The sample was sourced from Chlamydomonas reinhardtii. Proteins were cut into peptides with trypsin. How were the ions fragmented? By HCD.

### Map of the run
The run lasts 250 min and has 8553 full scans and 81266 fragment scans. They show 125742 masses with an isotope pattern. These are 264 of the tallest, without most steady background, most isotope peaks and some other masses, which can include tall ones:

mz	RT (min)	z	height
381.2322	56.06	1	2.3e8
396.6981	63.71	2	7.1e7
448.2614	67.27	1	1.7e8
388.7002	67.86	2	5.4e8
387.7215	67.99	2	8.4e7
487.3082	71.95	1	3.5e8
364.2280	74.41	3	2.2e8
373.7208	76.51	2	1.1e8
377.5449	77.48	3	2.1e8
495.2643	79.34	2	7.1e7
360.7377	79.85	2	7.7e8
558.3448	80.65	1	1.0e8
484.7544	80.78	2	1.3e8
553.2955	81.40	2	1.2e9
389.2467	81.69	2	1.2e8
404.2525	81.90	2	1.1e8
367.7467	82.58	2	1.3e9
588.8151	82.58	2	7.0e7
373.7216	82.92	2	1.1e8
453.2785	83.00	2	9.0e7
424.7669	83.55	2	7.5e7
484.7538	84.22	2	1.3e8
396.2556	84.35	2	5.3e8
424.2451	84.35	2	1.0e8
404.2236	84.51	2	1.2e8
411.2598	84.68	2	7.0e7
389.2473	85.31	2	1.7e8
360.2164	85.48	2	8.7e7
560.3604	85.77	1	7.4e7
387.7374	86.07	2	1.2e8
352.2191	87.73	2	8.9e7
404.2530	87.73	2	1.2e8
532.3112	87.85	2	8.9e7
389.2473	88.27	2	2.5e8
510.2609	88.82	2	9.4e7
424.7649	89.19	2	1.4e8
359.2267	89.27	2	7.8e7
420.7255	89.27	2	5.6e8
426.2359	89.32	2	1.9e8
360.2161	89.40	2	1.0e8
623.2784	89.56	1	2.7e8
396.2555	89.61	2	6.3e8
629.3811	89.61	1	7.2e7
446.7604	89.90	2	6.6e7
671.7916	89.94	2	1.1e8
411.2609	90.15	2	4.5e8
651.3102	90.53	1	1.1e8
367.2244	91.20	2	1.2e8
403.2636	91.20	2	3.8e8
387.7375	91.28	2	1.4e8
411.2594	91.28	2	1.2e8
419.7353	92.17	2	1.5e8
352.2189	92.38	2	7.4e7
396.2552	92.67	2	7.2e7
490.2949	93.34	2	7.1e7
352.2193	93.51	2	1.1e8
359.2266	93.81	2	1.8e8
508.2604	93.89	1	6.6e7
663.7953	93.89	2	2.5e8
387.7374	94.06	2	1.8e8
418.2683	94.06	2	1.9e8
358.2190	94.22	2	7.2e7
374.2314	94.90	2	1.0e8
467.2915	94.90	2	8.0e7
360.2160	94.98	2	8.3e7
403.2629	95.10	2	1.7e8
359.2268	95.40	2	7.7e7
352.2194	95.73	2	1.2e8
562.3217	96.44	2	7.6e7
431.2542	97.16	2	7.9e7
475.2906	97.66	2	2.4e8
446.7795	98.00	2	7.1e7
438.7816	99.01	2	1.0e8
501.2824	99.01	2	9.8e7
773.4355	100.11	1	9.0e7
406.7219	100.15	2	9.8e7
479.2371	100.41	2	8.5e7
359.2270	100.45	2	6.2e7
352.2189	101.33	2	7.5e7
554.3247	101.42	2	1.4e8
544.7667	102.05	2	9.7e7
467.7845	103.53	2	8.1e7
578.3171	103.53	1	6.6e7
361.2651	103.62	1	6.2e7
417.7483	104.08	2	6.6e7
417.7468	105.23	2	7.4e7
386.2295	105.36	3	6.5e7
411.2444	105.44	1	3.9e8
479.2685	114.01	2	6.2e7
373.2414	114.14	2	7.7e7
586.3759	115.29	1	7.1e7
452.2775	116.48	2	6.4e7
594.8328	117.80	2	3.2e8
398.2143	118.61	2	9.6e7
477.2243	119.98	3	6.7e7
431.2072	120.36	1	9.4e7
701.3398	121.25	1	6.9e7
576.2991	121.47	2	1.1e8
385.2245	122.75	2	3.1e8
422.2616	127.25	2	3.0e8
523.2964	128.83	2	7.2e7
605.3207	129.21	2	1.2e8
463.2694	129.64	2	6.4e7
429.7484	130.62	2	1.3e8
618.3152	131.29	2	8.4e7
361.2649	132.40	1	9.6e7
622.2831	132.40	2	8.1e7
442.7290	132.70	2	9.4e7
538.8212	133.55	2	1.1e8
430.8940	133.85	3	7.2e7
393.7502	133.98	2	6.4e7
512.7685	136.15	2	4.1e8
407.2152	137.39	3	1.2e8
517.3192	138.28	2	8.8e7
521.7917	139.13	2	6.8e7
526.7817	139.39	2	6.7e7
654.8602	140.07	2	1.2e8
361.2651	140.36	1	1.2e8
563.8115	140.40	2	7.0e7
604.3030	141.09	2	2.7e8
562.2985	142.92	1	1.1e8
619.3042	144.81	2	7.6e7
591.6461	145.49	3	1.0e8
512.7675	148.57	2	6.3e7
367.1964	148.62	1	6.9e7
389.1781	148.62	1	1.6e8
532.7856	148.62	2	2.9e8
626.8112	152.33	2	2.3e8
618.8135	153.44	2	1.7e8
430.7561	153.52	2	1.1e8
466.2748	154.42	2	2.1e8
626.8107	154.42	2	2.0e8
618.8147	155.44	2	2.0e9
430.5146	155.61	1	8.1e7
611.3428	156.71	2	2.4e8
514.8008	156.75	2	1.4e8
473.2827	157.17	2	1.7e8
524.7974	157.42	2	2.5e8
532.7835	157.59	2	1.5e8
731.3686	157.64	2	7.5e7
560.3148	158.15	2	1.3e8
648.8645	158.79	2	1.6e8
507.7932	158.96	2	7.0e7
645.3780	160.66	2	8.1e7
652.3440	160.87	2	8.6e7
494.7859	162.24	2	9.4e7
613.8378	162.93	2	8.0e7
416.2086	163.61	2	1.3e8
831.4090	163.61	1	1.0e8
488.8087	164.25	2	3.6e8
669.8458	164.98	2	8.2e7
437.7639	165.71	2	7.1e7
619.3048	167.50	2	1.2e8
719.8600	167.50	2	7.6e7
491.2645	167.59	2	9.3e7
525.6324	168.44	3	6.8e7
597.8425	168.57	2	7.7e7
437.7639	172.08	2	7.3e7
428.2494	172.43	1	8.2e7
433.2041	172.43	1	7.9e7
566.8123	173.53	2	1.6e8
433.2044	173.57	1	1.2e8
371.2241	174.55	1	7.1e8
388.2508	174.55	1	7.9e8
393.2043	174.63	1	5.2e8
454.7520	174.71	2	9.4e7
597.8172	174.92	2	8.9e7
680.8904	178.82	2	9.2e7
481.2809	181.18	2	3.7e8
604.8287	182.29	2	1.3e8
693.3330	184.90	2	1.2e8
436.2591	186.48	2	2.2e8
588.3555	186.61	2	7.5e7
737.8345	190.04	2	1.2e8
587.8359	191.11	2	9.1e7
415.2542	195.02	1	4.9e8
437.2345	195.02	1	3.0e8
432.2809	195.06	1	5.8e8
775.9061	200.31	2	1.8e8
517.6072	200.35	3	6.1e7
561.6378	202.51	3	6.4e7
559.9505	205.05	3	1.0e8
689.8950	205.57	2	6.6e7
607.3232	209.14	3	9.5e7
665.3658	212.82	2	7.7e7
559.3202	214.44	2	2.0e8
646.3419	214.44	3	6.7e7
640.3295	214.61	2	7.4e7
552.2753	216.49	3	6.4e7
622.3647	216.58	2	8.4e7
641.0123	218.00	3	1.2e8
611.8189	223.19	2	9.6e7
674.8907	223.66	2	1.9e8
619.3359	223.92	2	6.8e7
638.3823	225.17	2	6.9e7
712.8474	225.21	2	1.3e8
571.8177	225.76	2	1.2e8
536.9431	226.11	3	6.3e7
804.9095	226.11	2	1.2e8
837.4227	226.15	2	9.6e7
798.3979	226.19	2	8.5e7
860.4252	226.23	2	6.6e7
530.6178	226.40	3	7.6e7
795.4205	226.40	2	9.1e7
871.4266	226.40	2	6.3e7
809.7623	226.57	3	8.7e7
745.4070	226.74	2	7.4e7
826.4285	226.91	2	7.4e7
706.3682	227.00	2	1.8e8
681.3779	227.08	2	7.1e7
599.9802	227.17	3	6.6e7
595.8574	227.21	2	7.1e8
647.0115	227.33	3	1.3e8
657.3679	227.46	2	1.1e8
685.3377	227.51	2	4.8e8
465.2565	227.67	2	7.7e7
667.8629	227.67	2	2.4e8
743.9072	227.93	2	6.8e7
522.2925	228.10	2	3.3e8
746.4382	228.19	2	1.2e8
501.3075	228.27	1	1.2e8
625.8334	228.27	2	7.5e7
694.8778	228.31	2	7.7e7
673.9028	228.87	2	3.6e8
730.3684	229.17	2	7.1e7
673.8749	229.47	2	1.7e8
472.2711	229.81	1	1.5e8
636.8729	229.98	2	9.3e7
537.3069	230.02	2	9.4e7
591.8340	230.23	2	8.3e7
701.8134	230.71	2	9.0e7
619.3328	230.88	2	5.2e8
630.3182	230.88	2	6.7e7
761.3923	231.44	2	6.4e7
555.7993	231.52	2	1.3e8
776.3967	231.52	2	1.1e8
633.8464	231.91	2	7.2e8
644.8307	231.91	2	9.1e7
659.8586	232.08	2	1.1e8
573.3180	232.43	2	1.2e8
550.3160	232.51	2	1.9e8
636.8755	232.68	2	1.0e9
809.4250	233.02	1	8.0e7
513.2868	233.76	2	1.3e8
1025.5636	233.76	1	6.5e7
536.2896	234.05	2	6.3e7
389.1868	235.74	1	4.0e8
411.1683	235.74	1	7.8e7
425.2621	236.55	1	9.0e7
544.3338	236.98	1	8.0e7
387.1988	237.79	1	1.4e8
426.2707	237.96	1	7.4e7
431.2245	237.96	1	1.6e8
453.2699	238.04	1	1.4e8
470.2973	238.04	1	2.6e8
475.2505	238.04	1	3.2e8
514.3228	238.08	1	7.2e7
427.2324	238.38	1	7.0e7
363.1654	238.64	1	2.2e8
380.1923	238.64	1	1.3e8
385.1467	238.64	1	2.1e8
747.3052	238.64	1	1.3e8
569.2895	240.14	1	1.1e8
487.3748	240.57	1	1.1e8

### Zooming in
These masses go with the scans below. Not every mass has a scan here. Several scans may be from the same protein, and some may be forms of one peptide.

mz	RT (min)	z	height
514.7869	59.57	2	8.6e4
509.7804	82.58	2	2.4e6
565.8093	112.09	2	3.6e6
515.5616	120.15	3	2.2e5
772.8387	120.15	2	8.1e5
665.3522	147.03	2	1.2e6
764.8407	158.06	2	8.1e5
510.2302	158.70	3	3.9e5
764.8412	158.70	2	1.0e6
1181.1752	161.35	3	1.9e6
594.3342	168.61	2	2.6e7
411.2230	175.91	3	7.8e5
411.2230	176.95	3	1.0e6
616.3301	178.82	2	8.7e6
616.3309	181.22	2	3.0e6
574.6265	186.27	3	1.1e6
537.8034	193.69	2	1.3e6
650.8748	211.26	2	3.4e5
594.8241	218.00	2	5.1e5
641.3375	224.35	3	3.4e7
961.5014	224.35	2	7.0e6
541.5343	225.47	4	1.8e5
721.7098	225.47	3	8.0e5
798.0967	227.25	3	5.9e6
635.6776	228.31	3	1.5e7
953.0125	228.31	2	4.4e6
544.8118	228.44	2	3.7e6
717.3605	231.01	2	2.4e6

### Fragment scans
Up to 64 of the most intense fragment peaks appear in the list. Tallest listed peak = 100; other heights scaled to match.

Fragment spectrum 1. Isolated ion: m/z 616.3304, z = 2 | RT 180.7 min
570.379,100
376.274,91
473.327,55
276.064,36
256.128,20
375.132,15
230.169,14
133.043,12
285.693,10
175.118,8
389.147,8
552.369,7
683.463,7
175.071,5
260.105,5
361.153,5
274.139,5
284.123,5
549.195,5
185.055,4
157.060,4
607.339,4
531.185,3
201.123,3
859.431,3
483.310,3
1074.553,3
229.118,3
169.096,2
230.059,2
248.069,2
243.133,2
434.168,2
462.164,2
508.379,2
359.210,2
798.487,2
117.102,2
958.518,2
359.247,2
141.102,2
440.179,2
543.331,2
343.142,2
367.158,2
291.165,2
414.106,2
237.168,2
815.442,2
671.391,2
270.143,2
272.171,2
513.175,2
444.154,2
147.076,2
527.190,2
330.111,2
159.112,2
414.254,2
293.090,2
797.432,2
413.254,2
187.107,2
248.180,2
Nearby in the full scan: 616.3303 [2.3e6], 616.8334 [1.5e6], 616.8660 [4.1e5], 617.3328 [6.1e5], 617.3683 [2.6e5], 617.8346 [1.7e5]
Possible peptides:
#1 SSVC(+57.02)DIPPK(+229.16) 99%
Protein: Tubulin beta-1/beta-2 chain (TUBB1, P04690)
Fragment assignments:
570.379 y3
376.274 y1
473.327 y2
276.064 internal C(+57.02)D
256.128 b3-H2O
375.132 internal VC(+57.02)D
230.169 cleaved tag
133.043 Imm-C(cam)
389.147 internal C(+57.02)DI
552.369 y3-H2O
683.463 y4
175.071 b2
260.105 internal VC(+57.02)
274.139 b3
549.195 b5
157.060 b2-H2O
531.185 b5-H2O
201.123 internal DI-CO
229.118 internal DI
169.096 internal SV-H2O
248.069 internal C(+57.02)D-CO
434.168 b4
462.164 internal SVC(+57.02)D
798.487 y5
958.518 y6
359.247 y1-NH3
147.076 a2
159.112 internal SV-CO
187.107 internal SV

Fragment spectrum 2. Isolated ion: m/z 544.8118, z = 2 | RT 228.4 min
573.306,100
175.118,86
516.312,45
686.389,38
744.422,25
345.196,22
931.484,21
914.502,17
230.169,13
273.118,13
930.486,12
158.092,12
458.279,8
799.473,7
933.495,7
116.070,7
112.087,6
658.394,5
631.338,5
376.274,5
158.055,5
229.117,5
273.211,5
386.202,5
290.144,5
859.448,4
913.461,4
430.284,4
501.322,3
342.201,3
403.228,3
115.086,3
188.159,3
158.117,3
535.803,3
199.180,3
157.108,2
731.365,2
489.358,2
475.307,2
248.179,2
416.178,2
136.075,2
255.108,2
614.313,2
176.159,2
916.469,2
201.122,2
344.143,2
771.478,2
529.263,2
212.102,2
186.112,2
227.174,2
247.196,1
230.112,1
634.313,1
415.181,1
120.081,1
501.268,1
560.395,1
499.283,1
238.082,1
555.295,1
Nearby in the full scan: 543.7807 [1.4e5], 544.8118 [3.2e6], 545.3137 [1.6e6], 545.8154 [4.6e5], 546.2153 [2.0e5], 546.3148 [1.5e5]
Possible peptides:
#1 (+229.16)-DLDIIDR 99%
Protein: Phospholipase A-2-activating protein (CHLRE_09g389912v5, A0A2K3DE20)
Fragment assignments:
573.306 b3
175.118 y1
516.312 y4
686.389 b4
744.422 y6
345.196 b1
914.502 b6
230.169 cleaved tag
273.118 y2-NH3
158.092 y1-NH3
458.279 b2
799.473 b5
112.087 Imm-R-NH3
658.394 a4
631.338 y5
229.117 internal LD
386.202 y3-NH3
290.144 y2
430.284 a2
342.201 internal LDI
403.228 y3
535.803 precursor-H2O²⁺
199.180 internal II-CO
157.108 y1-H2O
614.313 y5-NH3
201.122 internal LD-CO
771.478 a5
227.174 internal II
499.283 y4-NH3
555.295 b3-H2O

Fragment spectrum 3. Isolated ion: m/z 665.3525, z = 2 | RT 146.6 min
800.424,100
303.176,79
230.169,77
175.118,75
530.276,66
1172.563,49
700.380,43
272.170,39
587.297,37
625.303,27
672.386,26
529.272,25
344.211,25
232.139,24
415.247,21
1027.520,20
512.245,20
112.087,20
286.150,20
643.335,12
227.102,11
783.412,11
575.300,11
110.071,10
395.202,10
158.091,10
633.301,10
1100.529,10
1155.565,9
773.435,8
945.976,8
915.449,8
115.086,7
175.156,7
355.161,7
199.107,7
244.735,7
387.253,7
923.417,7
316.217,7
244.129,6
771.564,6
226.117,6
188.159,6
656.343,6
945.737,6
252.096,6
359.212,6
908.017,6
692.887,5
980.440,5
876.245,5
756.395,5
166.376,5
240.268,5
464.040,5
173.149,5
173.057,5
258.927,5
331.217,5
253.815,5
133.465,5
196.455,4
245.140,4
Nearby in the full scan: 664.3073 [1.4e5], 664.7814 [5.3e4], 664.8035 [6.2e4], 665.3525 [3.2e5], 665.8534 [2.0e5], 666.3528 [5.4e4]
Possible peptides:
#1 (+229.16)-NADGLTPEQR 99%
Protein: Small EDRK-rich factor-like N-terminal domain-containing protein (CHLRE_06g278238v5, A8J8W7)
Fragment assignments:
800.424 y7
303.176 y2
230.169 cleaved tag
175.118 y1
530.276 b3
700.380 b5
587.297 b4
672.386 a5
529.272 y4
344.211 b1
415.247 b2
1027.520 b8
512.245 y4-NH3
112.087 Imm-R-NH3
286.150 y2-NH3
227.102 internal PE
783.412 b6-H2O
158.091 y1-NH3
915.449 y8
355.161 internal PEQ
199.107 internal TP
387.253 a2
316.217 a1
656.343 precursor-H2O²⁺
173.057 internal DG

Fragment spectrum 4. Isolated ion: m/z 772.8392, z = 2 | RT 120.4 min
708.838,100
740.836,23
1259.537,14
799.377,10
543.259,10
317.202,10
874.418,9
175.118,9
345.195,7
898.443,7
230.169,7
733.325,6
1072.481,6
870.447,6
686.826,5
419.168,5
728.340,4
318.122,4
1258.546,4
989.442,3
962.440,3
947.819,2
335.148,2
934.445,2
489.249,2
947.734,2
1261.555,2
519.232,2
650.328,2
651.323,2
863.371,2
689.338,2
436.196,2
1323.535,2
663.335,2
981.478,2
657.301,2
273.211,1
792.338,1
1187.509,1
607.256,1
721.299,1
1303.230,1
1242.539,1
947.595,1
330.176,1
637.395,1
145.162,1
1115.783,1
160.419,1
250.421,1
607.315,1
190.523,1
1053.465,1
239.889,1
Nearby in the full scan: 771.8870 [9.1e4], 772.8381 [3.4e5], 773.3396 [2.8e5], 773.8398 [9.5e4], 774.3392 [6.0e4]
Possible peptides:
#1 (+229.16)-DM(+15.99)DNAAVM(+15.99)TC(+57.02)R 99%
Protein: proline--tRNA ligase (CHLRE_10g429100v5, A0A2K3D9Q8)
Fragment assignments:
740.836 precursor-CH4SO²⁺
799.377 b6-CH4SO
543.259 b3-CH4SO
317.202 a1
874.418 y8-CH4SO
175.118 y1
345.195 b1
898.443 b7-CH4SO
230.169 cleaved tag
419.168 y3-NH3
728.340 b5-CH4SO
318.122 y2-NH3
989.442 y9-CH4SO
962.440 b7
335.148 y2
934.445 a7
519.232 y4-CH4SO
863.371 b6
689.338 y6-CH4SO
436.196 y3
657.301 b4-CH4SO
792.338 b5
607.256 b3
721.299 b4

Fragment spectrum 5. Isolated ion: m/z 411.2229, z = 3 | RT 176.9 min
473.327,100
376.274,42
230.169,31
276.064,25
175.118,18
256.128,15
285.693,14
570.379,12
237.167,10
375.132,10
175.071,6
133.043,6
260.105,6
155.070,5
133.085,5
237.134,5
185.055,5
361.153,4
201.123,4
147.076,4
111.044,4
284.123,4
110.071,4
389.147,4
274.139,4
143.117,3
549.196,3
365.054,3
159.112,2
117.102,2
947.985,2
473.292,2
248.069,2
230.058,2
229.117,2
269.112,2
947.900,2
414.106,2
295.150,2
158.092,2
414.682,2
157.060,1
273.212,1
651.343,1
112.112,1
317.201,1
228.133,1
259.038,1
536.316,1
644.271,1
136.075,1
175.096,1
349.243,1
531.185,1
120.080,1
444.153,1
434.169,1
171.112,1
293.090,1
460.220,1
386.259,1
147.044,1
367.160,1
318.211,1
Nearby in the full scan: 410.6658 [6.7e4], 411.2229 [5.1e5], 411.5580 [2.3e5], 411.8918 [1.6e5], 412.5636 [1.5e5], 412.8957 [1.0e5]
The same neutral mass as scan 1, at another charge, but 4 min earlier. Shared peaks include scan 1's b2, b3, b4, b5, y1, y2 and y3.
Possible peptides:
#1 SSVC(+57.02)DIPPK(+229.16) 99%
Protein: Tubulin beta-1/beta-2 chain (TUBB1, P04690)
Fragment assignments:
473.327 y2
376.274 y1
230.169 cleaved tag
276.064 internal C(+57.02)D
256.128 b3-H2O
285.693 y3²⁺
570.379 y3
237.167 y2²⁺
375.132 internal VC(+57.02)D
175.071 b2
133.043 Imm-C(cam)
260.105 internal VC(+57.02)
201.123 internal DI-CO
147.076 a2
389.147 internal C(+57.02)DI
274.139 b3
549.196 b5
248.069 internal C(+57.02)D-CO
229.117 internal DI
157.060 b2-H2O
644.271 b6-H2O
531.185 b5-H2O
434.169 b4

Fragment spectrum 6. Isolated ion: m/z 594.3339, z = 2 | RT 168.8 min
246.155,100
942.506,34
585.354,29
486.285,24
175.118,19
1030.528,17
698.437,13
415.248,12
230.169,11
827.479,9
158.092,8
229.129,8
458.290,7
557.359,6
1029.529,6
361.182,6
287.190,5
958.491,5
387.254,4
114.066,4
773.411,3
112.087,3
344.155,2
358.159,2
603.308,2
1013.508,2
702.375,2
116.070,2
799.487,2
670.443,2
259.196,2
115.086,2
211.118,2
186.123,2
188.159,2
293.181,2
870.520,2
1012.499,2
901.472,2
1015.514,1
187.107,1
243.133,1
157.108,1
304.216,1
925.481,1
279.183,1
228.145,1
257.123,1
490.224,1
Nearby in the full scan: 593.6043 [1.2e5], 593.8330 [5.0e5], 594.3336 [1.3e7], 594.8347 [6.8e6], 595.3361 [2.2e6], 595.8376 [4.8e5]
Possible peptides:
#1 (+229.16)-GQAVLEDAR 99%
Protein: Ubiquitin-like domain-containing protein (CHLRE_12g554750v5, A0A2K3D5V9)
Fragment assignments:
246.155 y2
942.506 b7
585.354 b4
486.285 b3
175.118 y1
698.437 b5
415.248 b2
230.169 cleaved tag
827.479 b6
158.092 y1-NH3
229.129 y2-NH3
458.290 a3
557.359 a4
361.182 y3
287.190 b1
387.254 a2
773.411 y7
112.087 Imm-R-NH3
344.155 y3-NH3
358.159 internal LED
603.308 y5
702.375 y6
799.487 a6
670.443 a5
259.196 a1
901.472 y8
243.133 internal LE
157.108 y1-H2O
925.481 b7-NH3
228.145 y2-H2O
490.224 y4

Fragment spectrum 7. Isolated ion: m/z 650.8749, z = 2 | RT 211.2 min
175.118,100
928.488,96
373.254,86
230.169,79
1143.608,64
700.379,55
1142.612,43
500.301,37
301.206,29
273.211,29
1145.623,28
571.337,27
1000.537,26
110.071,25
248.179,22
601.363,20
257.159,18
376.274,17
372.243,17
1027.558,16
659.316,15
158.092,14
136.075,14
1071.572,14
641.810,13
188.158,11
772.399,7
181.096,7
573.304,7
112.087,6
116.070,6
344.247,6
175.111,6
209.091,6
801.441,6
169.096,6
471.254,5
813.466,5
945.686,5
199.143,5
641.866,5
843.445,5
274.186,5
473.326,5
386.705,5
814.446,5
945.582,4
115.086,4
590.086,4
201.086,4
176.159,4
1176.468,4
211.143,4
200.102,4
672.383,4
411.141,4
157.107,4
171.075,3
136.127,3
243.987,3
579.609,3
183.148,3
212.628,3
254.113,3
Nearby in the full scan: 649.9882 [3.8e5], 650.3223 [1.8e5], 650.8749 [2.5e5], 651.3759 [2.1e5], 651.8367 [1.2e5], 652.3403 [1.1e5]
Possible peptides:
#1 (+229.16)-AAQAELDVVR 99%
Protein: Leucine-rich repeat-containing protein ODA7 (ODA7, Q09JZ4)
Fragment assignments:
175.118 y1
928.488 b7
373.254 y3
230.169 cleaved tag
700.379 b5
500.301 b3
301.206 b1
273.211 a1
571.337 b4
1000.537 y9
601.363 y5
257.159 y2-NH3
372.243 b2
1027.558 b8
158.092 y1-NH3
112.087 Imm-R-NH3
344.247 a2
801.441 y7
471.254 y4-NH3
813.466 b6
199.143 internal VV
641.866 precursor-H2O²⁺
274.186 y2
201.086 internal AE
200.102 internal AQ
672.383 a5
157.107 y1-H2O

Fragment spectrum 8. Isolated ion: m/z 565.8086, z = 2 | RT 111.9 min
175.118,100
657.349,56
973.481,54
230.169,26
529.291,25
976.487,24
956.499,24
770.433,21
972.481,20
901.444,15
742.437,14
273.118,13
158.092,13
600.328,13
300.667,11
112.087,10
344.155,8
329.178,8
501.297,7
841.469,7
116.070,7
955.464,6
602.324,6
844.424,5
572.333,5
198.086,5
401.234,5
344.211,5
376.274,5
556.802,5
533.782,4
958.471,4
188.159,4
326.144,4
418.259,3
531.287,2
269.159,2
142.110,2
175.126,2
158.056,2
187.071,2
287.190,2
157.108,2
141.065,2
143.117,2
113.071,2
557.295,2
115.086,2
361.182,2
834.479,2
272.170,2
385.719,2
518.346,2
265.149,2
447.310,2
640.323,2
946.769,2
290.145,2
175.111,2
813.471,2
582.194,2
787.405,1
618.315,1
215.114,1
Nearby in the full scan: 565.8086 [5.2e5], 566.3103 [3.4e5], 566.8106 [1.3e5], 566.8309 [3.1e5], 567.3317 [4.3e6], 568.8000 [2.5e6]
Possible peptides:
#1 (+229.16)-GGGQAGLADR 99%
Protein: Uncharacterized protein (CHLRE_09g416500v5, A8J518)
Fragment assignments:
175.118 y1
657.349 b6
230.169 cleaved tag
529.291 b4
956.499 b9
770.433 b7
742.437 a7
273.118 y2-NH3
158.092 y1-NH3
600.328 b5
112.087 Imm-R-NH3
344.155 y3-NH3
501.297 a4
841.469 b8
602.324 y6
844.424 y9
572.333 a5
401.234 b3
344.211 b2
556.802 precursor-H2O²⁺
531.287 y5
187.071 internal AD
287.190 b1
157.108 y1-H2O
557.295 precursor-NH3²⁺
361.182 y3
640.323 b6-NH3
290.145 y2
813.471 a8
787.405 y8

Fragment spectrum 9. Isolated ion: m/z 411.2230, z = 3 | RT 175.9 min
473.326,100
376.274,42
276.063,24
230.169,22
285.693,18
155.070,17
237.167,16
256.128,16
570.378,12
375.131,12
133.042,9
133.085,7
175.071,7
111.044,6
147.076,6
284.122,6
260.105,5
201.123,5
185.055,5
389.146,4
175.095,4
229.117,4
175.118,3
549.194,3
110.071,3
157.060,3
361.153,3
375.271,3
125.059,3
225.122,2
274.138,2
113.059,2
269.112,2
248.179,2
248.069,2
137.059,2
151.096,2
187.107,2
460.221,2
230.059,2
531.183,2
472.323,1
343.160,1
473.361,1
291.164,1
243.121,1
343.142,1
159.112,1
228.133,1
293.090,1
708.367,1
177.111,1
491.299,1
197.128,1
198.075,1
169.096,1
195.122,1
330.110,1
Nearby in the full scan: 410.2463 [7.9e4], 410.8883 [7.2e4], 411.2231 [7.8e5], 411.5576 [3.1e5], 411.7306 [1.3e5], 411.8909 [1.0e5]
The same precursor as scan 5. Recurring here: scan 5's b2, b3, b5, y1, y2, y2²⁺, y3 and y3²⁺.
Possible peptides:
#1 SSVC(+57.02)DIPPK(+229.16) 99%
Protein: Tubulin beta-1/beta-2 chain (TUBB1, P04690)
Fragment assignments:
473.326 y2
376.274 y1
276.063 internal C(+57.02)D
230.169 cleaved tag
285.693 y3²⁺
237.167 y2²⁺
256.128 b3-H2O
570.378 y3
375.131 internal VC(+57.02)D
133.042 Imm-C(cam)
175.071 b2
147.076 a2
260.105 internal VC(+57.02)
201.123 internal DI-CO
389.146 internal C(+57.02)DI
229.117 internal DI
549.194 b5
157.060 b2-H2O
274.138 b3
248.069 internal C(+57.02)D-CO
187.107 internal SV
531.183 b5-H2O
159.112 internal SV-CO
169.096 internal SV-H2O

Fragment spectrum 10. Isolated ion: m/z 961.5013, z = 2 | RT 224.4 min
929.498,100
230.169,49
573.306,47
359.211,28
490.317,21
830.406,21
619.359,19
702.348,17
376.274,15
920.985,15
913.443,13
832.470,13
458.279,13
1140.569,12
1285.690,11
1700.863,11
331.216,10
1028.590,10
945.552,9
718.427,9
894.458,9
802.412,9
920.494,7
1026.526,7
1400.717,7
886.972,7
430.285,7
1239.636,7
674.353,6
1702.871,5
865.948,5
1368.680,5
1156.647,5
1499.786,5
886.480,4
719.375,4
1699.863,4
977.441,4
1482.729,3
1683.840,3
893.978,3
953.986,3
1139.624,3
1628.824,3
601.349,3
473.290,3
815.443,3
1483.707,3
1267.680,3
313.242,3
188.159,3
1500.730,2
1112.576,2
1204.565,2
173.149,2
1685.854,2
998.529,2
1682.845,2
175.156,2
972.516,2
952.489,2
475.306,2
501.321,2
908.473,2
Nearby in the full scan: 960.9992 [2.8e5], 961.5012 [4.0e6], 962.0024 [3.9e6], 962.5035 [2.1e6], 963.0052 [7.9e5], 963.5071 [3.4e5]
Possible peptides:
#1 (+229.16)-EVDEQM(+15.99)LNVQ(+0.98)NK(+229.16) 99%
Protein: Tubulin beta-1/beta-2 chain (TUBB1, P04690)
Fragment assignments:
929.498 precursor-CH4SO²⁺
230.169 cleaved tag
573.306 b3
359.211 b1
490.317 y2
830.406 b5
619.359 y3
702.348 b4
376.274 y1
913.443 b6-CH4SO
832.470 y5
458.279 b2
1140.569 b8-CH4SO
1285.690 y9-CH4SO
331.216 a1
1028.590 y7-CH4SO
945.552 y6
718.427 y4
802.412 a5
1026.526 b7-CH4SO
1400.717 y10-CH4SO
430.285 a2
1239.636 b9-CH4SO
674.353 a4
1368.680 b10-CH4SO
1156.647 y8-CH4SO
1499.786 y11-CH4SO
977.441 b6
1482.729 b11-CH4SO
601.349 y3-H2O
815.443 y5-NH3
1204.565 b8
952.489 precursor-H2O²⁺

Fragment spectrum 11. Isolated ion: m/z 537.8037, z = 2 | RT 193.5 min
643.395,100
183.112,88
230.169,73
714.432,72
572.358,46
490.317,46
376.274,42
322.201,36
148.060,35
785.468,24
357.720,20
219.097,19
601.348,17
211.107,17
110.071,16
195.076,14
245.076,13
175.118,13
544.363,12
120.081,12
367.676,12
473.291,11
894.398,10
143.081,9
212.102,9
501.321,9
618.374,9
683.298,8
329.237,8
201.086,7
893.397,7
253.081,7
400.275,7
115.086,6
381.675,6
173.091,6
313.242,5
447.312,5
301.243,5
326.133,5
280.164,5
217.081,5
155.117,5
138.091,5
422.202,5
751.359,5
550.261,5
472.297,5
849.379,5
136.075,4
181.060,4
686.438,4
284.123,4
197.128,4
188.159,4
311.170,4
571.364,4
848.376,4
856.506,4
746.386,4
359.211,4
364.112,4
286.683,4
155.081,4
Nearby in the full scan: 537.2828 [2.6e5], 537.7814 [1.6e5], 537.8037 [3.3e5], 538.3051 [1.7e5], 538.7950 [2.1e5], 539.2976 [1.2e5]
Possible peptides:
#1 (+229.16)-VATAAAAAAE 99%
Protein: Uncharacterized protein (CHLRE_13g571450v5, A8HSH5)
Fragment assignments:
643.395 b5
230.169 cleaved tag
714.432 b6
572.358 b4
148.060 y1
785.468 b7
219.097 y2
544.363 a4
501.321 b3
329.237 b1
201.086 y2-H2O
400.275 b2
301.243 a1
686.438 a6
856.506 b8

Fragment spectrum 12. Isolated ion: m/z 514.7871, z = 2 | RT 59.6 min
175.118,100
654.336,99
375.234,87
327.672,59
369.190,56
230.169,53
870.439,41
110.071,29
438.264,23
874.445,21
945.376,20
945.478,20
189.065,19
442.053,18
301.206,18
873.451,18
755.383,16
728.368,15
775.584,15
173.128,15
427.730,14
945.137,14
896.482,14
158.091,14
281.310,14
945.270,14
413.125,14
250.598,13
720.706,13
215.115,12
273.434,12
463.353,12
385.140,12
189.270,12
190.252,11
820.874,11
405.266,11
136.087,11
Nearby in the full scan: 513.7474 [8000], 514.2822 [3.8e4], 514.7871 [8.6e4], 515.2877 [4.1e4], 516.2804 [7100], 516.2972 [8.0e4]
Possible peptides:
#1 (+229.16)-AHTDTVR 50%
Protein: Phospholipase A-2-activating protein (CHLRE_09g389912v5, A0A2K3DE20), if the peptide is right
Fragment assignments:
175.118 y1
654.336 b4
375.234 y3
327.672 b4²⁺
369.190 b5-H2O²⁺
230.169 cleaved tag
110.071 Imm-H
438.264 b2
301.206 b1
755.383 b5
728.368 y6
427.730 b6²⁺
158.091 y1-NH3

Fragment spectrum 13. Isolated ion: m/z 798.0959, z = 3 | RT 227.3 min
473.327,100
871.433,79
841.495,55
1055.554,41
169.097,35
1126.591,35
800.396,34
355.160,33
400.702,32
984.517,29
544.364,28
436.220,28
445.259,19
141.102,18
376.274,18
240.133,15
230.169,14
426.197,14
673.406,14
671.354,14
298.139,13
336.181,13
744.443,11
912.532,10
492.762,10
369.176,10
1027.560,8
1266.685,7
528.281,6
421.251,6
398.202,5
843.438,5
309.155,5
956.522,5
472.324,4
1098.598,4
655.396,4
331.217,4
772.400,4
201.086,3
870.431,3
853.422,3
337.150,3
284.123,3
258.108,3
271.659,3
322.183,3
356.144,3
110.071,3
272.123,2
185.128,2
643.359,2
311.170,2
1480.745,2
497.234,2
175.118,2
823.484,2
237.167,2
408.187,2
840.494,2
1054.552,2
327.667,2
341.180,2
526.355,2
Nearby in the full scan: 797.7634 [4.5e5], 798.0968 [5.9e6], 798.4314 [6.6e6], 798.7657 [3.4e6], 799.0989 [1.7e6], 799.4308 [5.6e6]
Possible peptides:
#1 (+229.16)-TNPEEAIAAPAADAPAEAPK(+229.16) 99%
Protein: proline--tRNA ligase (CHLRE_10g429100v5, A0A2K3D9Q8)
Fragment assignments:
473.327 y2
871.433 b6
841.495 y6
1055.554 b8
169.097 internal AP
1126.591 b9
800.396 b5
355.160 internal PAAD
984.517 b7
544.364 y3
445.259 b2
141.102 internal AP-CO
376.274 y1
240.133 internal AAP
230.169 cleaved tag
426.197 internal PAADA
673.406 y4
671.354 b4
298.139 internal PAE
744.443 y5
912.532 y7
369.176 internal APAE
1027.560 y8
1266.685 y11
421.251 y6²⁺
843.438 a6
956.522 a7
1098.598 y9
655.396 y4-H2O
331.217 b1
772.400 a5
201.086 internal EA
853.422 b6-H2O
284.123 internal DAP
258.108 internal AAD
356.144 internal PEE
272.123 internal AEA
185.128 internal AI
643.359 a4
311.170 internal AAPA
1480.745 b13
823.484 y6-H2O
237.167 y2²⁺
526.355 y3-H2O

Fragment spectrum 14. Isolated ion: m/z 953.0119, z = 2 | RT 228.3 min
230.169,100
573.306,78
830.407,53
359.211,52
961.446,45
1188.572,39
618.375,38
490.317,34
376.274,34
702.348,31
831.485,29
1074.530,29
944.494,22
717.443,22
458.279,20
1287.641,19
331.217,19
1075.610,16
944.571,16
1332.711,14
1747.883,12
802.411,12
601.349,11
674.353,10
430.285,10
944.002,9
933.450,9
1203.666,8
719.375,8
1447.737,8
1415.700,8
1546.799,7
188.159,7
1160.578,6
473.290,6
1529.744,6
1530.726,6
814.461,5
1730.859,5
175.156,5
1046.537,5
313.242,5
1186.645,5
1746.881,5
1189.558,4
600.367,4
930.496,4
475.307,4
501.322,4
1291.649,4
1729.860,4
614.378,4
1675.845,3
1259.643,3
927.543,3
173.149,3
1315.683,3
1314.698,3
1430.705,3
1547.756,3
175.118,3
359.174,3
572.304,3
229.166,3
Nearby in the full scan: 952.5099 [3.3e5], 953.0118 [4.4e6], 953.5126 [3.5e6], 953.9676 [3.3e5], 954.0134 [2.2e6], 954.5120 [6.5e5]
Against scan 10, this peptide measures about 16.98 Da lighter. Recurring here: that scan's b1, b2, b3, b4, b5, y1 and y2.
Possible peptides:
#1 (+229.16)-EVDEQMLNVQNK(+229.16) 99%
Protein: Tubulin beta-1/beta-2 chain (TUBB1, P04690)
Fragment assignments:
230.169 cleaved tag
573.306 b3
830.407 b5
359.211 b1
961.446 b6
1188.572 b8
618.375 y3
490.317 y2
376.274 y1
702.348 b4
831.485 y5
1074.530 b7
944.494 precursor-NH3²⁺
717.443 y4
458.279 b2
1287.641 b9
331.217 a1
1075.610 y7
944.571 y6
1332.711 y9
802.411 a5
601.349 y3-NH3
674.353 a4
430.285 a2
944.002 precursor-H2O²⁺
933.450 a6
1203.666 y8
1447.737 y10
1415.700 b10
1546.799 y11
1160.578 a8
473.290 y2-NH3
1529.744 b11
814.461 y5-NH3
1046.537 a7
1186.645 y8-NH3
600.367 y3-H2O
1259.643 a9
927.543 y6-NH3
1315.683 y9-NH3
1314.698 y9-H2O
1430.705 y10-NH3
359.174 internal MLN

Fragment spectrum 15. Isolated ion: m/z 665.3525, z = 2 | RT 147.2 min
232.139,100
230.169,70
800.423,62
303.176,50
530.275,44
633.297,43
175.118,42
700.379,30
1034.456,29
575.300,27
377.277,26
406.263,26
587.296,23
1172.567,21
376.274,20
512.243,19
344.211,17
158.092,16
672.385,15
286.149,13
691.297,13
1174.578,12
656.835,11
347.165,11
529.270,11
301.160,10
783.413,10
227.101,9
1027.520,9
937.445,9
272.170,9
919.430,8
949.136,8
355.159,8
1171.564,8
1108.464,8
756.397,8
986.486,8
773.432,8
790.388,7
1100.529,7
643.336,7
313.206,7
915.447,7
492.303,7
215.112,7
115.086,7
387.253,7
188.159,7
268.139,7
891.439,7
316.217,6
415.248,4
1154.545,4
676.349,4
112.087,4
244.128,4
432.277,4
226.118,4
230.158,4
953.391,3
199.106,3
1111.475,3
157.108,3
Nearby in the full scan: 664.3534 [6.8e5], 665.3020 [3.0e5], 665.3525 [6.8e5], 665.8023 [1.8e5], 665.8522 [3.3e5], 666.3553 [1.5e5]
The same precursor as scan 3. Recurring here: that scan's b4, b5, b8, y1, y2, y4, y7 and y8.
Possible peptides:
#1 (+229.16)-NADGLTPEQR 99%
Protein: Small EDRK-rich factor-like N-terminal domain-containing protein (CHLRE_06g278238v5, A8J8W7)
Fragment assignments:
230.169 cleaved tag
800.423 y7
303.176 y2
530.275 b3
175.118 y1
700.379 b5
587.296 b4
512.243 y4-NH3
344.211 b1
158.092 y1-NH3
672.385 a5
286.149 y2-NH3
656.835 precursor-NH3²⁺
529.270 y4
783.413 b6-H2O
1027.520 b8
355.159 internal PEQ
986.486 y9
915.447 y8
387.253 a2
316.217 a1
415.248 b2
112.087 Imm-R-NH3
157.108 y1-H2O

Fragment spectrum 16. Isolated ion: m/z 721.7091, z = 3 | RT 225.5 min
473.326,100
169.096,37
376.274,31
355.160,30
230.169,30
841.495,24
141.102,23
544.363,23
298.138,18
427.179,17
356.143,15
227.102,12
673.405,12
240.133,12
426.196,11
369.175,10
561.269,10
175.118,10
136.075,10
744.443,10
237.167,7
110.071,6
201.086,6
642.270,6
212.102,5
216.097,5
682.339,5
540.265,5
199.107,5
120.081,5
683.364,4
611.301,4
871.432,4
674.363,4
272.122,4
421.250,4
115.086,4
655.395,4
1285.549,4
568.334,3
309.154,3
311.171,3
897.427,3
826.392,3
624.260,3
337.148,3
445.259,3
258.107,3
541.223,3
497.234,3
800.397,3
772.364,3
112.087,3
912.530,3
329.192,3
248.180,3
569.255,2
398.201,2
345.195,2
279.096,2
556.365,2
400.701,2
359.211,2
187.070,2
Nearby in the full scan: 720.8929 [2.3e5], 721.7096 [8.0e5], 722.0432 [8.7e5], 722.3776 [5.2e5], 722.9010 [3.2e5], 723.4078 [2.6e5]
Against scan 13, the neutral mass is about 229.16 Da lighter. Shared peaks include scan 13's y2, y2²⁺, y3, y4, y5, y6, y6²⁺ and y7. Moved by the same mass: scan 13's b2 to 216.097, b6 to 642.270, b8 to 826.392, b9 to 897.427.
Possible peptides:
#1 TNPEEAIAAPAADAPAEAPK(+229.16) 99%
Protein: proline--tRNA ligase (CHLRE_10g429100v5, A0A2K3D9Q8)
Fragment assignments:
473.326 y2
376.274 y1
355.160 internal PAAD
230.169 cleaved tag
841.495 y6
544.363 y3
298.138 internal PAE
427.179 internal PEEA
356.143 internal PEE
673.405 y4
240.133 internal AAP
426.196 internal PAADA
369.175 internal APAE
744.443 y5
237.167 y2²⁺
642.270 b6
216.097 b2
540.265 internal PEEAI
611.301 internal PEEAIA
272.122 internal AEA
421.250 y6²⁺
655.395 y4-H2O
311.171 internal AAPA
897.427 b9
826.392 b8
624.260 b6-H2O
258.107 internal AAD
912.530 y7

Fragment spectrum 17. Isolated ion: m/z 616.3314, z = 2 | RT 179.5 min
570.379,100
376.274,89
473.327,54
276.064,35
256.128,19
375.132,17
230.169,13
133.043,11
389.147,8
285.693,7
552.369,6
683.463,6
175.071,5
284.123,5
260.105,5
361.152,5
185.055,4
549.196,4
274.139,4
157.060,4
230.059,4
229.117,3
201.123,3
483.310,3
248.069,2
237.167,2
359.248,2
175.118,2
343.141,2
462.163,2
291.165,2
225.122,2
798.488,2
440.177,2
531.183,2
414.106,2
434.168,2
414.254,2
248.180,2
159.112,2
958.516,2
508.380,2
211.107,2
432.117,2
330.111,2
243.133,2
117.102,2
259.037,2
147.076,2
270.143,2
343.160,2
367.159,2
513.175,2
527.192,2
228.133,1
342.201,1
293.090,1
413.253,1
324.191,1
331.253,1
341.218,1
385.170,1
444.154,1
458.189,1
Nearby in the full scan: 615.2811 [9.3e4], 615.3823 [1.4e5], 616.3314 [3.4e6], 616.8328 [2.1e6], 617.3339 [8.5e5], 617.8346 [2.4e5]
Same neutral mass as scan 9, at another charge, but 4 min later. Recurring here: that scan's b2, b3, b5, y1, y2 and y3.
Possible peptides:
#1 SSVC(+57.02)DIPPK(+229.16) 99%
Protein: Tubulin beta-1/beta-2 chain (TUBB1, P04690)
Fragment assignments:
570.379 y3
376.274 y1
473.327 y2
276.064 internal C(+57.02)D
256.128 b3-H2O
375.132 internal VC(+57.02)D
230.169 cleaved tag
133.043 Imm-C(cam)
389.147 internal C(+57.02)DI
552.369 y3-H2O
683.463 y4
175.071 b2
260.105 internal VC(+57.02)
549.196 b5
274.139 b3
157.060 b2-H2O
229.117 internal DI
201.123 internal DI-CO
248.069 internal C(+57.02)D-CO
359.248 y1-NH3
462.163 internal SVC(+57.02)D
798.488 y5
531.183 b5-H2O
434.168 b4
958.516 y6
147.076 a2

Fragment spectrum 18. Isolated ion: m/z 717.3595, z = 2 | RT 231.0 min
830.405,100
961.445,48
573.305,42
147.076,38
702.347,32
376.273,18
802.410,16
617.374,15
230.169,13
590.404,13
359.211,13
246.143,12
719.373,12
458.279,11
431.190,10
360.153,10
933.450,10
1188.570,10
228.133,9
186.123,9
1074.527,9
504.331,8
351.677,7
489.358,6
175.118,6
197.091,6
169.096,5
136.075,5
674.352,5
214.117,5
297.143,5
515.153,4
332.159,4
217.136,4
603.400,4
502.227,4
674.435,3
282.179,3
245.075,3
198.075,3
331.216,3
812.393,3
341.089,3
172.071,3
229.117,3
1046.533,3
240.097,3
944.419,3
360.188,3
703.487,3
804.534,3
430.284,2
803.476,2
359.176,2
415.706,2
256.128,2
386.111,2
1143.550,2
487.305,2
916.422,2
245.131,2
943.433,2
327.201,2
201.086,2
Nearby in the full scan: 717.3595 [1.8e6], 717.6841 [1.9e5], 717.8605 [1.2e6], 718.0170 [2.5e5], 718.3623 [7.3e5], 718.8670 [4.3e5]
Compared with scan 14, this peptide measures about 471.30 Da lighter. Shared peaks include scan 14's b1, b2, b3, b4, b5, b6, b7 and b8. Moved by the same mass: that scan's y3 to 147.076 (y1 here), y4 to 246.143 (y2 here), y5 to 360.188 (y3 here).
Possible peptides:
#1 (+229.16)-EVDEQMLNVQ 99%
Protein: Tubulin beta-1/beta-2 chain (TUBB1, P04690)
Fragment assignments:
830.405 b5
961.445 b6
573.305 b3
147.076 y1
702.347 b4
802.410 a5
230.169 cleaved tag
359.211 b1
246.143 y2
458.279 b2
933.450 a6
1188.570 b8
228.133 y2-H2O
186.123 internal NV-CO
1074.527 b7
674.352 a4
214.117 internal NV
217.136 internal ML-CO
502.227 internal EQML
245.075 internal DE
331.216 a1
812.393 b5-H2O
229.117 y2-NH3
1046.533 a7
944.419 b6-NH3
360.188 y3
430.284 a2
359.176 internal MLN
245.131 internal ML
943.433 b6-H2O
327.201 internal LNV

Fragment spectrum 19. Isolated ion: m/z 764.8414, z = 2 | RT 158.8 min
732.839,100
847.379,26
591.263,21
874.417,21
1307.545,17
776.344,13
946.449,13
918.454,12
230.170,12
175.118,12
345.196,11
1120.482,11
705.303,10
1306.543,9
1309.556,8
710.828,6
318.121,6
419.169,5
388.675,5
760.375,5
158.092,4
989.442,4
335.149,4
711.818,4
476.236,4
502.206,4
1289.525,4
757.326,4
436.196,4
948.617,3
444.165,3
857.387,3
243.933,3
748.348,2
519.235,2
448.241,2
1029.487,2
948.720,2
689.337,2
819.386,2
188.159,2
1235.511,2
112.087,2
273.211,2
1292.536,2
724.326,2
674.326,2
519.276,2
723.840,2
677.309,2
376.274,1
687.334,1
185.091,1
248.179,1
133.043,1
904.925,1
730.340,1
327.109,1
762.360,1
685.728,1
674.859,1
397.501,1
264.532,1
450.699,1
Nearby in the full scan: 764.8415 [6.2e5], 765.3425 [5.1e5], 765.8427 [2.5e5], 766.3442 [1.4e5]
Against scan 4, the neutral mass is about 16.00 Da lighter. The peaks in common include that scan's b1, y1, y2 and y3. Shifted by that mass: that scan's b3 to 591.263, b4 to 705.303, b5 to 776.344, b6 to 847.379, b7 to 946.449.
Possible peptides:
#1 (+229.16)-DMDNAAVM(+15.99)TC(+57.02)R 99%
Protein: proline--tRNA ligase (CHLRE_10g429100v5, A0A2K3D9Q8)
Fragment assignments:
732.839 precursor-CH4SO²⁺
847.379 b6
591.263 b3
874.417 y8-CH4SO
776.344 b5
946.449 b7
918.454 a7
230.170 cleaved tag
175.118 y1
345.196 b1
1120.482 y10-CH4SO
705.303 b4
318.121 y2-NH3
419.169 y3-NH3
760.375 y7-CH4SO
158.092 y1-NH3
989.442 y9-CH4SO
335.149 y2
476.236 b2
436.196 y3
748.348 a5
519.235 y4-CH4SO
448.241 a2
1029.487 b8-CH4SO
689.337 y6-CH4SO
819.386 a6
112.087 Imm-R-NH3
677.309 a4
133.043 Imm-C(cam)

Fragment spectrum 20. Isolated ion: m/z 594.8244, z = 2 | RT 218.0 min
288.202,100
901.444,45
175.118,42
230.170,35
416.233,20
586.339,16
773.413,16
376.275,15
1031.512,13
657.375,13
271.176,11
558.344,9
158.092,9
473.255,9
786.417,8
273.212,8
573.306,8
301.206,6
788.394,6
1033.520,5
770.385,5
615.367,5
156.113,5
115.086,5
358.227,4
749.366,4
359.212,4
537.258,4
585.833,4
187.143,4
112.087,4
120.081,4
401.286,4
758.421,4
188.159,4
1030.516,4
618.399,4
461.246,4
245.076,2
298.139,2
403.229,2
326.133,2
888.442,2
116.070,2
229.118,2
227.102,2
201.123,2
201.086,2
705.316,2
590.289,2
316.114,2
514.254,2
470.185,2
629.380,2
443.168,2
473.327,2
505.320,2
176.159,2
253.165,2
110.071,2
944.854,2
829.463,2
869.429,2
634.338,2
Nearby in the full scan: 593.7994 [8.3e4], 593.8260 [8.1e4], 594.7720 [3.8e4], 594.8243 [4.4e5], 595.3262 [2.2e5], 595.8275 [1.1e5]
Possible peptides:
#1 (+229.16)-ADGLAEDLR 99%
Protein: Uncharacterized protein (CHLRE_06g282900v5, A8J246)
Fragment assignments:
288.202 y2
901.444 b7
175.118 y1
230.170 cleaved tag
416.233 b2
586.339 b4
773.413 y7
657.375 b5
271.176 y2-NH3
558.344 a4
158.092 y1-NH3
473.255 b3
786.417 b6
273.212 a1
301.206 b1
112.087 Imm-R-NH3
758.421 a6
245.076 internal ED
403.229 y3
888.442 y8
229.118 internal DL
201.123 internal DL-CO
201.086 internal AE
316.114 internal AED
629.380 a5

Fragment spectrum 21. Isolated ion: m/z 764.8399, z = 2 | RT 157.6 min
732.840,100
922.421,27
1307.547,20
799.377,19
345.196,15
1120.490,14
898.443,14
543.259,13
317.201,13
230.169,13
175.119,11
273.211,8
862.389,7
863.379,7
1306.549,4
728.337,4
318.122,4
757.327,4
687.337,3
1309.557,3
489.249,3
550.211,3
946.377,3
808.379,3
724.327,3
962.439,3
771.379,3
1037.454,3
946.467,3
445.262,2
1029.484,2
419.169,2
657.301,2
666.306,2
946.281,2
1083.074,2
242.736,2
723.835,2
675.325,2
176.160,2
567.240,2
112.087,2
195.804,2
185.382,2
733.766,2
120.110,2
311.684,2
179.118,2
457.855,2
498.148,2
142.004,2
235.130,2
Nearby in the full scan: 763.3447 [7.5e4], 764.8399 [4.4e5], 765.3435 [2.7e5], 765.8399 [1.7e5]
Relative to scan 4, this peptide measures about 16.00 Da lighter. The peaks in common include that scan's b1, b6, b7 and y1.
Possible peptides:
#1 (+229.16)-DM(+15.99)DNAAVMTC(+57.02)R 99%
Protein: proline--tRNA ligase (CHLRE_10g429100v5, A0A2K3D9Q8)
Fragment assignments:
732.840 precursor-CH4SO²⁺
922.421 y8
799.377 b6-CH4SO
345.196 b1
1120.490 y10-CH4SO
898.443 b7-CH4SO
543.259 b3-CH4SO
317.201 a1
230.169 cleaved tag
175.119 y1
863.379 b6
728.337 b5-CH4SO
318.122 y2-NH3
550.211 y4-NH3
808.379 y7
962.439 b7
1037.454 y9
1029.484 b8-CH4SO
419.169 y3-NH3
657.301 b4-CH4SO
666.306 y5
567.240 y4
112.087 Imm-R-NH3

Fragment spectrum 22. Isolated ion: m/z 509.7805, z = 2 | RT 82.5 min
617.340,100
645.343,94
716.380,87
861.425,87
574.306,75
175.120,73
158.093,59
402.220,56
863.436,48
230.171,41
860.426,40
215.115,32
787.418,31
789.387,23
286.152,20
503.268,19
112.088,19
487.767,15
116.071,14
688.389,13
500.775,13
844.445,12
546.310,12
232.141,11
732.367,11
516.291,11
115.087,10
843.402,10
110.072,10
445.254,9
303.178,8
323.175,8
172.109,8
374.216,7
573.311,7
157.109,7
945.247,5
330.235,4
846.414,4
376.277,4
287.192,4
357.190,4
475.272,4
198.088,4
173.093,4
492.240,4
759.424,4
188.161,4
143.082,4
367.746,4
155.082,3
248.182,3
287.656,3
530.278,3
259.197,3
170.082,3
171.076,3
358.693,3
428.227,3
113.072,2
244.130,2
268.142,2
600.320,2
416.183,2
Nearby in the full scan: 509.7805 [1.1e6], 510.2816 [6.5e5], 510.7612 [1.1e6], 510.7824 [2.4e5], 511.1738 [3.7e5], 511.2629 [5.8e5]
Possible peptides:
#1 (+229.16)-SGEAAAAGR 65%
#2 (+229.16)-GSEAAAAGR 10%
#3 (+229.16)-SEGAAAAGR 5%
The order of two neighbouring residues is in doubt.
Protein: Uncharacterized protein (CHLRE_10g440000v5, A0A2K3DAF1), if the peptide is right
Fragment assignments under the best match:
645.343 b5
716.380 b6
574.306 b4
175.120 y1
158.093 y1-NH3
230.171 cleaved tag
215.115 y2-NH3
787.418 b7
286.152 y3-NH3
503.268 b3
112.088 Imm-R-NH3
688.389 a6
500.775 precursor-H2O²⁺
844.445 b8
546.310 a4
232.141 y2
516.291 y6
115.087 internal AA-CO
445.254 y5
303.178 y3
374.216 y4
157.109 y1-H2O
357.190 y4-NH3
475.272 a3
759.424 a7
143.082 internal AA
428.227 y5-NH3

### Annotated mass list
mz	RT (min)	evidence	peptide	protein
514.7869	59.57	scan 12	(+229.16)-AHTDTVR (uncertain)	Phospholipase A-2-activating protein (A0A2K3DE20), if the peptide is right
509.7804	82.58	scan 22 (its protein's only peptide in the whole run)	(+229.16)-SGEAAAAGR (uncertain)	Uncharacterized protein (A0A2K3DAF1), if the peptide is right (rests on one peptide)
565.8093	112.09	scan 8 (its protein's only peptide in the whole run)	(+229.16)-GGGQAGLADR	Uncharacterized protein (A8J518) (rests on one peptide)
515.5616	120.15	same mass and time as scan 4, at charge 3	(+229.16)-DM(+15.99)DNAAVM(+15.99)TC(+57.02)R	proline--tRNA ligase (A0A2K3D9Q8)
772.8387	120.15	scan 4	(+229.16)-DM(+15.99)DNAAVM(+15.99)TC(+57.02)R	proline--tRNA ligase (A0A2K3D9Q8)
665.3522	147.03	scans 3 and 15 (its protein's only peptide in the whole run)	(+229.16)-NADGLTPEQR	Small EDRK-rich factor-like N-terminal domain-containing protein (A8J8W7) (rests on one peptide)
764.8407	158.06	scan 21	(+229.16)-DM(+15.99)DNAAVMTC(+57.02)R	proline--tRNA ligase (A0A2K3D9Q8)
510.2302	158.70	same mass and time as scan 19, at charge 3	(+229.16)-DMDNAAVM(+15.99)TC(+57.02)R	proline--tRNA ligase (A0A2K3D9Q8)
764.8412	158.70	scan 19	(+229.16)-DMDNAAVM(+15.99)TC(+57.02)R	proline--tRNA ligase (A0A2K3D9Q8)
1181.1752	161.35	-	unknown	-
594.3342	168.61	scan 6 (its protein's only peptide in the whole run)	(+229.16)-GQAVLEDAR	Ubiquitin-like domain-containing protein (A0A2K3D5V9) (rests on one peptide)
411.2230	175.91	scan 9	SSVC(+57.02)DIPPK(+229.16)	TUBB1
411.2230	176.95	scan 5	SSVC(+57.02)DIPPK(+229.16)	TUBB1
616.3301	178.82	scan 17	SSVC(+57.02)DIPPK(+229.16)	TUBB1
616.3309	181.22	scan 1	SSVC(+57.02)DIPPK(+229.16)	TUBB1
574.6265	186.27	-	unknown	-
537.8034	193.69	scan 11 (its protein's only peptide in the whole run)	(+229.16)-VATAAAAAAE	Uncharacterized protein (A8HSH5) (rests on one peptide)
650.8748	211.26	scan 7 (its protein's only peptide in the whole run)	(+229.16)-AAQAELDVVR	ODA7 (rests on one peptide)
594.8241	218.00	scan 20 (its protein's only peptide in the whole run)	(+229.16)-ADGLAEDLR	Uncharacterized protein (A8J246) (rests on one peptide)
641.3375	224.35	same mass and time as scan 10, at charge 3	(+229.16)-EVDEQM(+15.99)LNVQ(+0.98)NK(+229.16)	TUBB1
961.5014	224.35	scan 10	(+229.16)-EVDEQM(+15.99)LNVQ(+0.98)NK(+229.16)	TUBB1
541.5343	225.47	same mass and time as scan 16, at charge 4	TNPEEAIAAPAADAPAEAPK(+229.16)	proline--tRNA ligase (A0A2K3D9Q8)
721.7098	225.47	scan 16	TNPEEAIAAPAADAPAEAPK(+229.16)	proline--tRNA ligase (A0A2K3D9Q8)
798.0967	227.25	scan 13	(+229.16)-TNPEEAIAAPAADAPAEAPK(+229.16)	proline--tRNA ligase (A0A2K3D9Q8)
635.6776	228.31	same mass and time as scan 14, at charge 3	(+229.16)-EVDEQMLNVQNK(+229.16)	TUBB1
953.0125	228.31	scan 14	(+229.16)-EVDEQMLNVQNK(+229.16)	TUBB1
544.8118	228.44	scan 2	(+229.16)-DLDIIDR	Phospholipase A-2-activating protein (A0A2K3DE20)
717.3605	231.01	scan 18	(+229.16)-EVDEQMLNVQ	TUBB1

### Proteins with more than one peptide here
- Scans 1, 5, 9, 10, 14, 17 and 18: 3 peptides of Tubulin beta-1/beta-2 chain (TUBB1, P04690). These scans cover residues 325-336 and 351-359 of its 443 residues.
- Scans 4, 13, 16, 19 and 21: 2 peptides of proline--tRNA ligase (CHLRE_10g429100v5, A0A2K3D9Q8). These scans cover residues 2-21 and 415-425 of its 546 residues.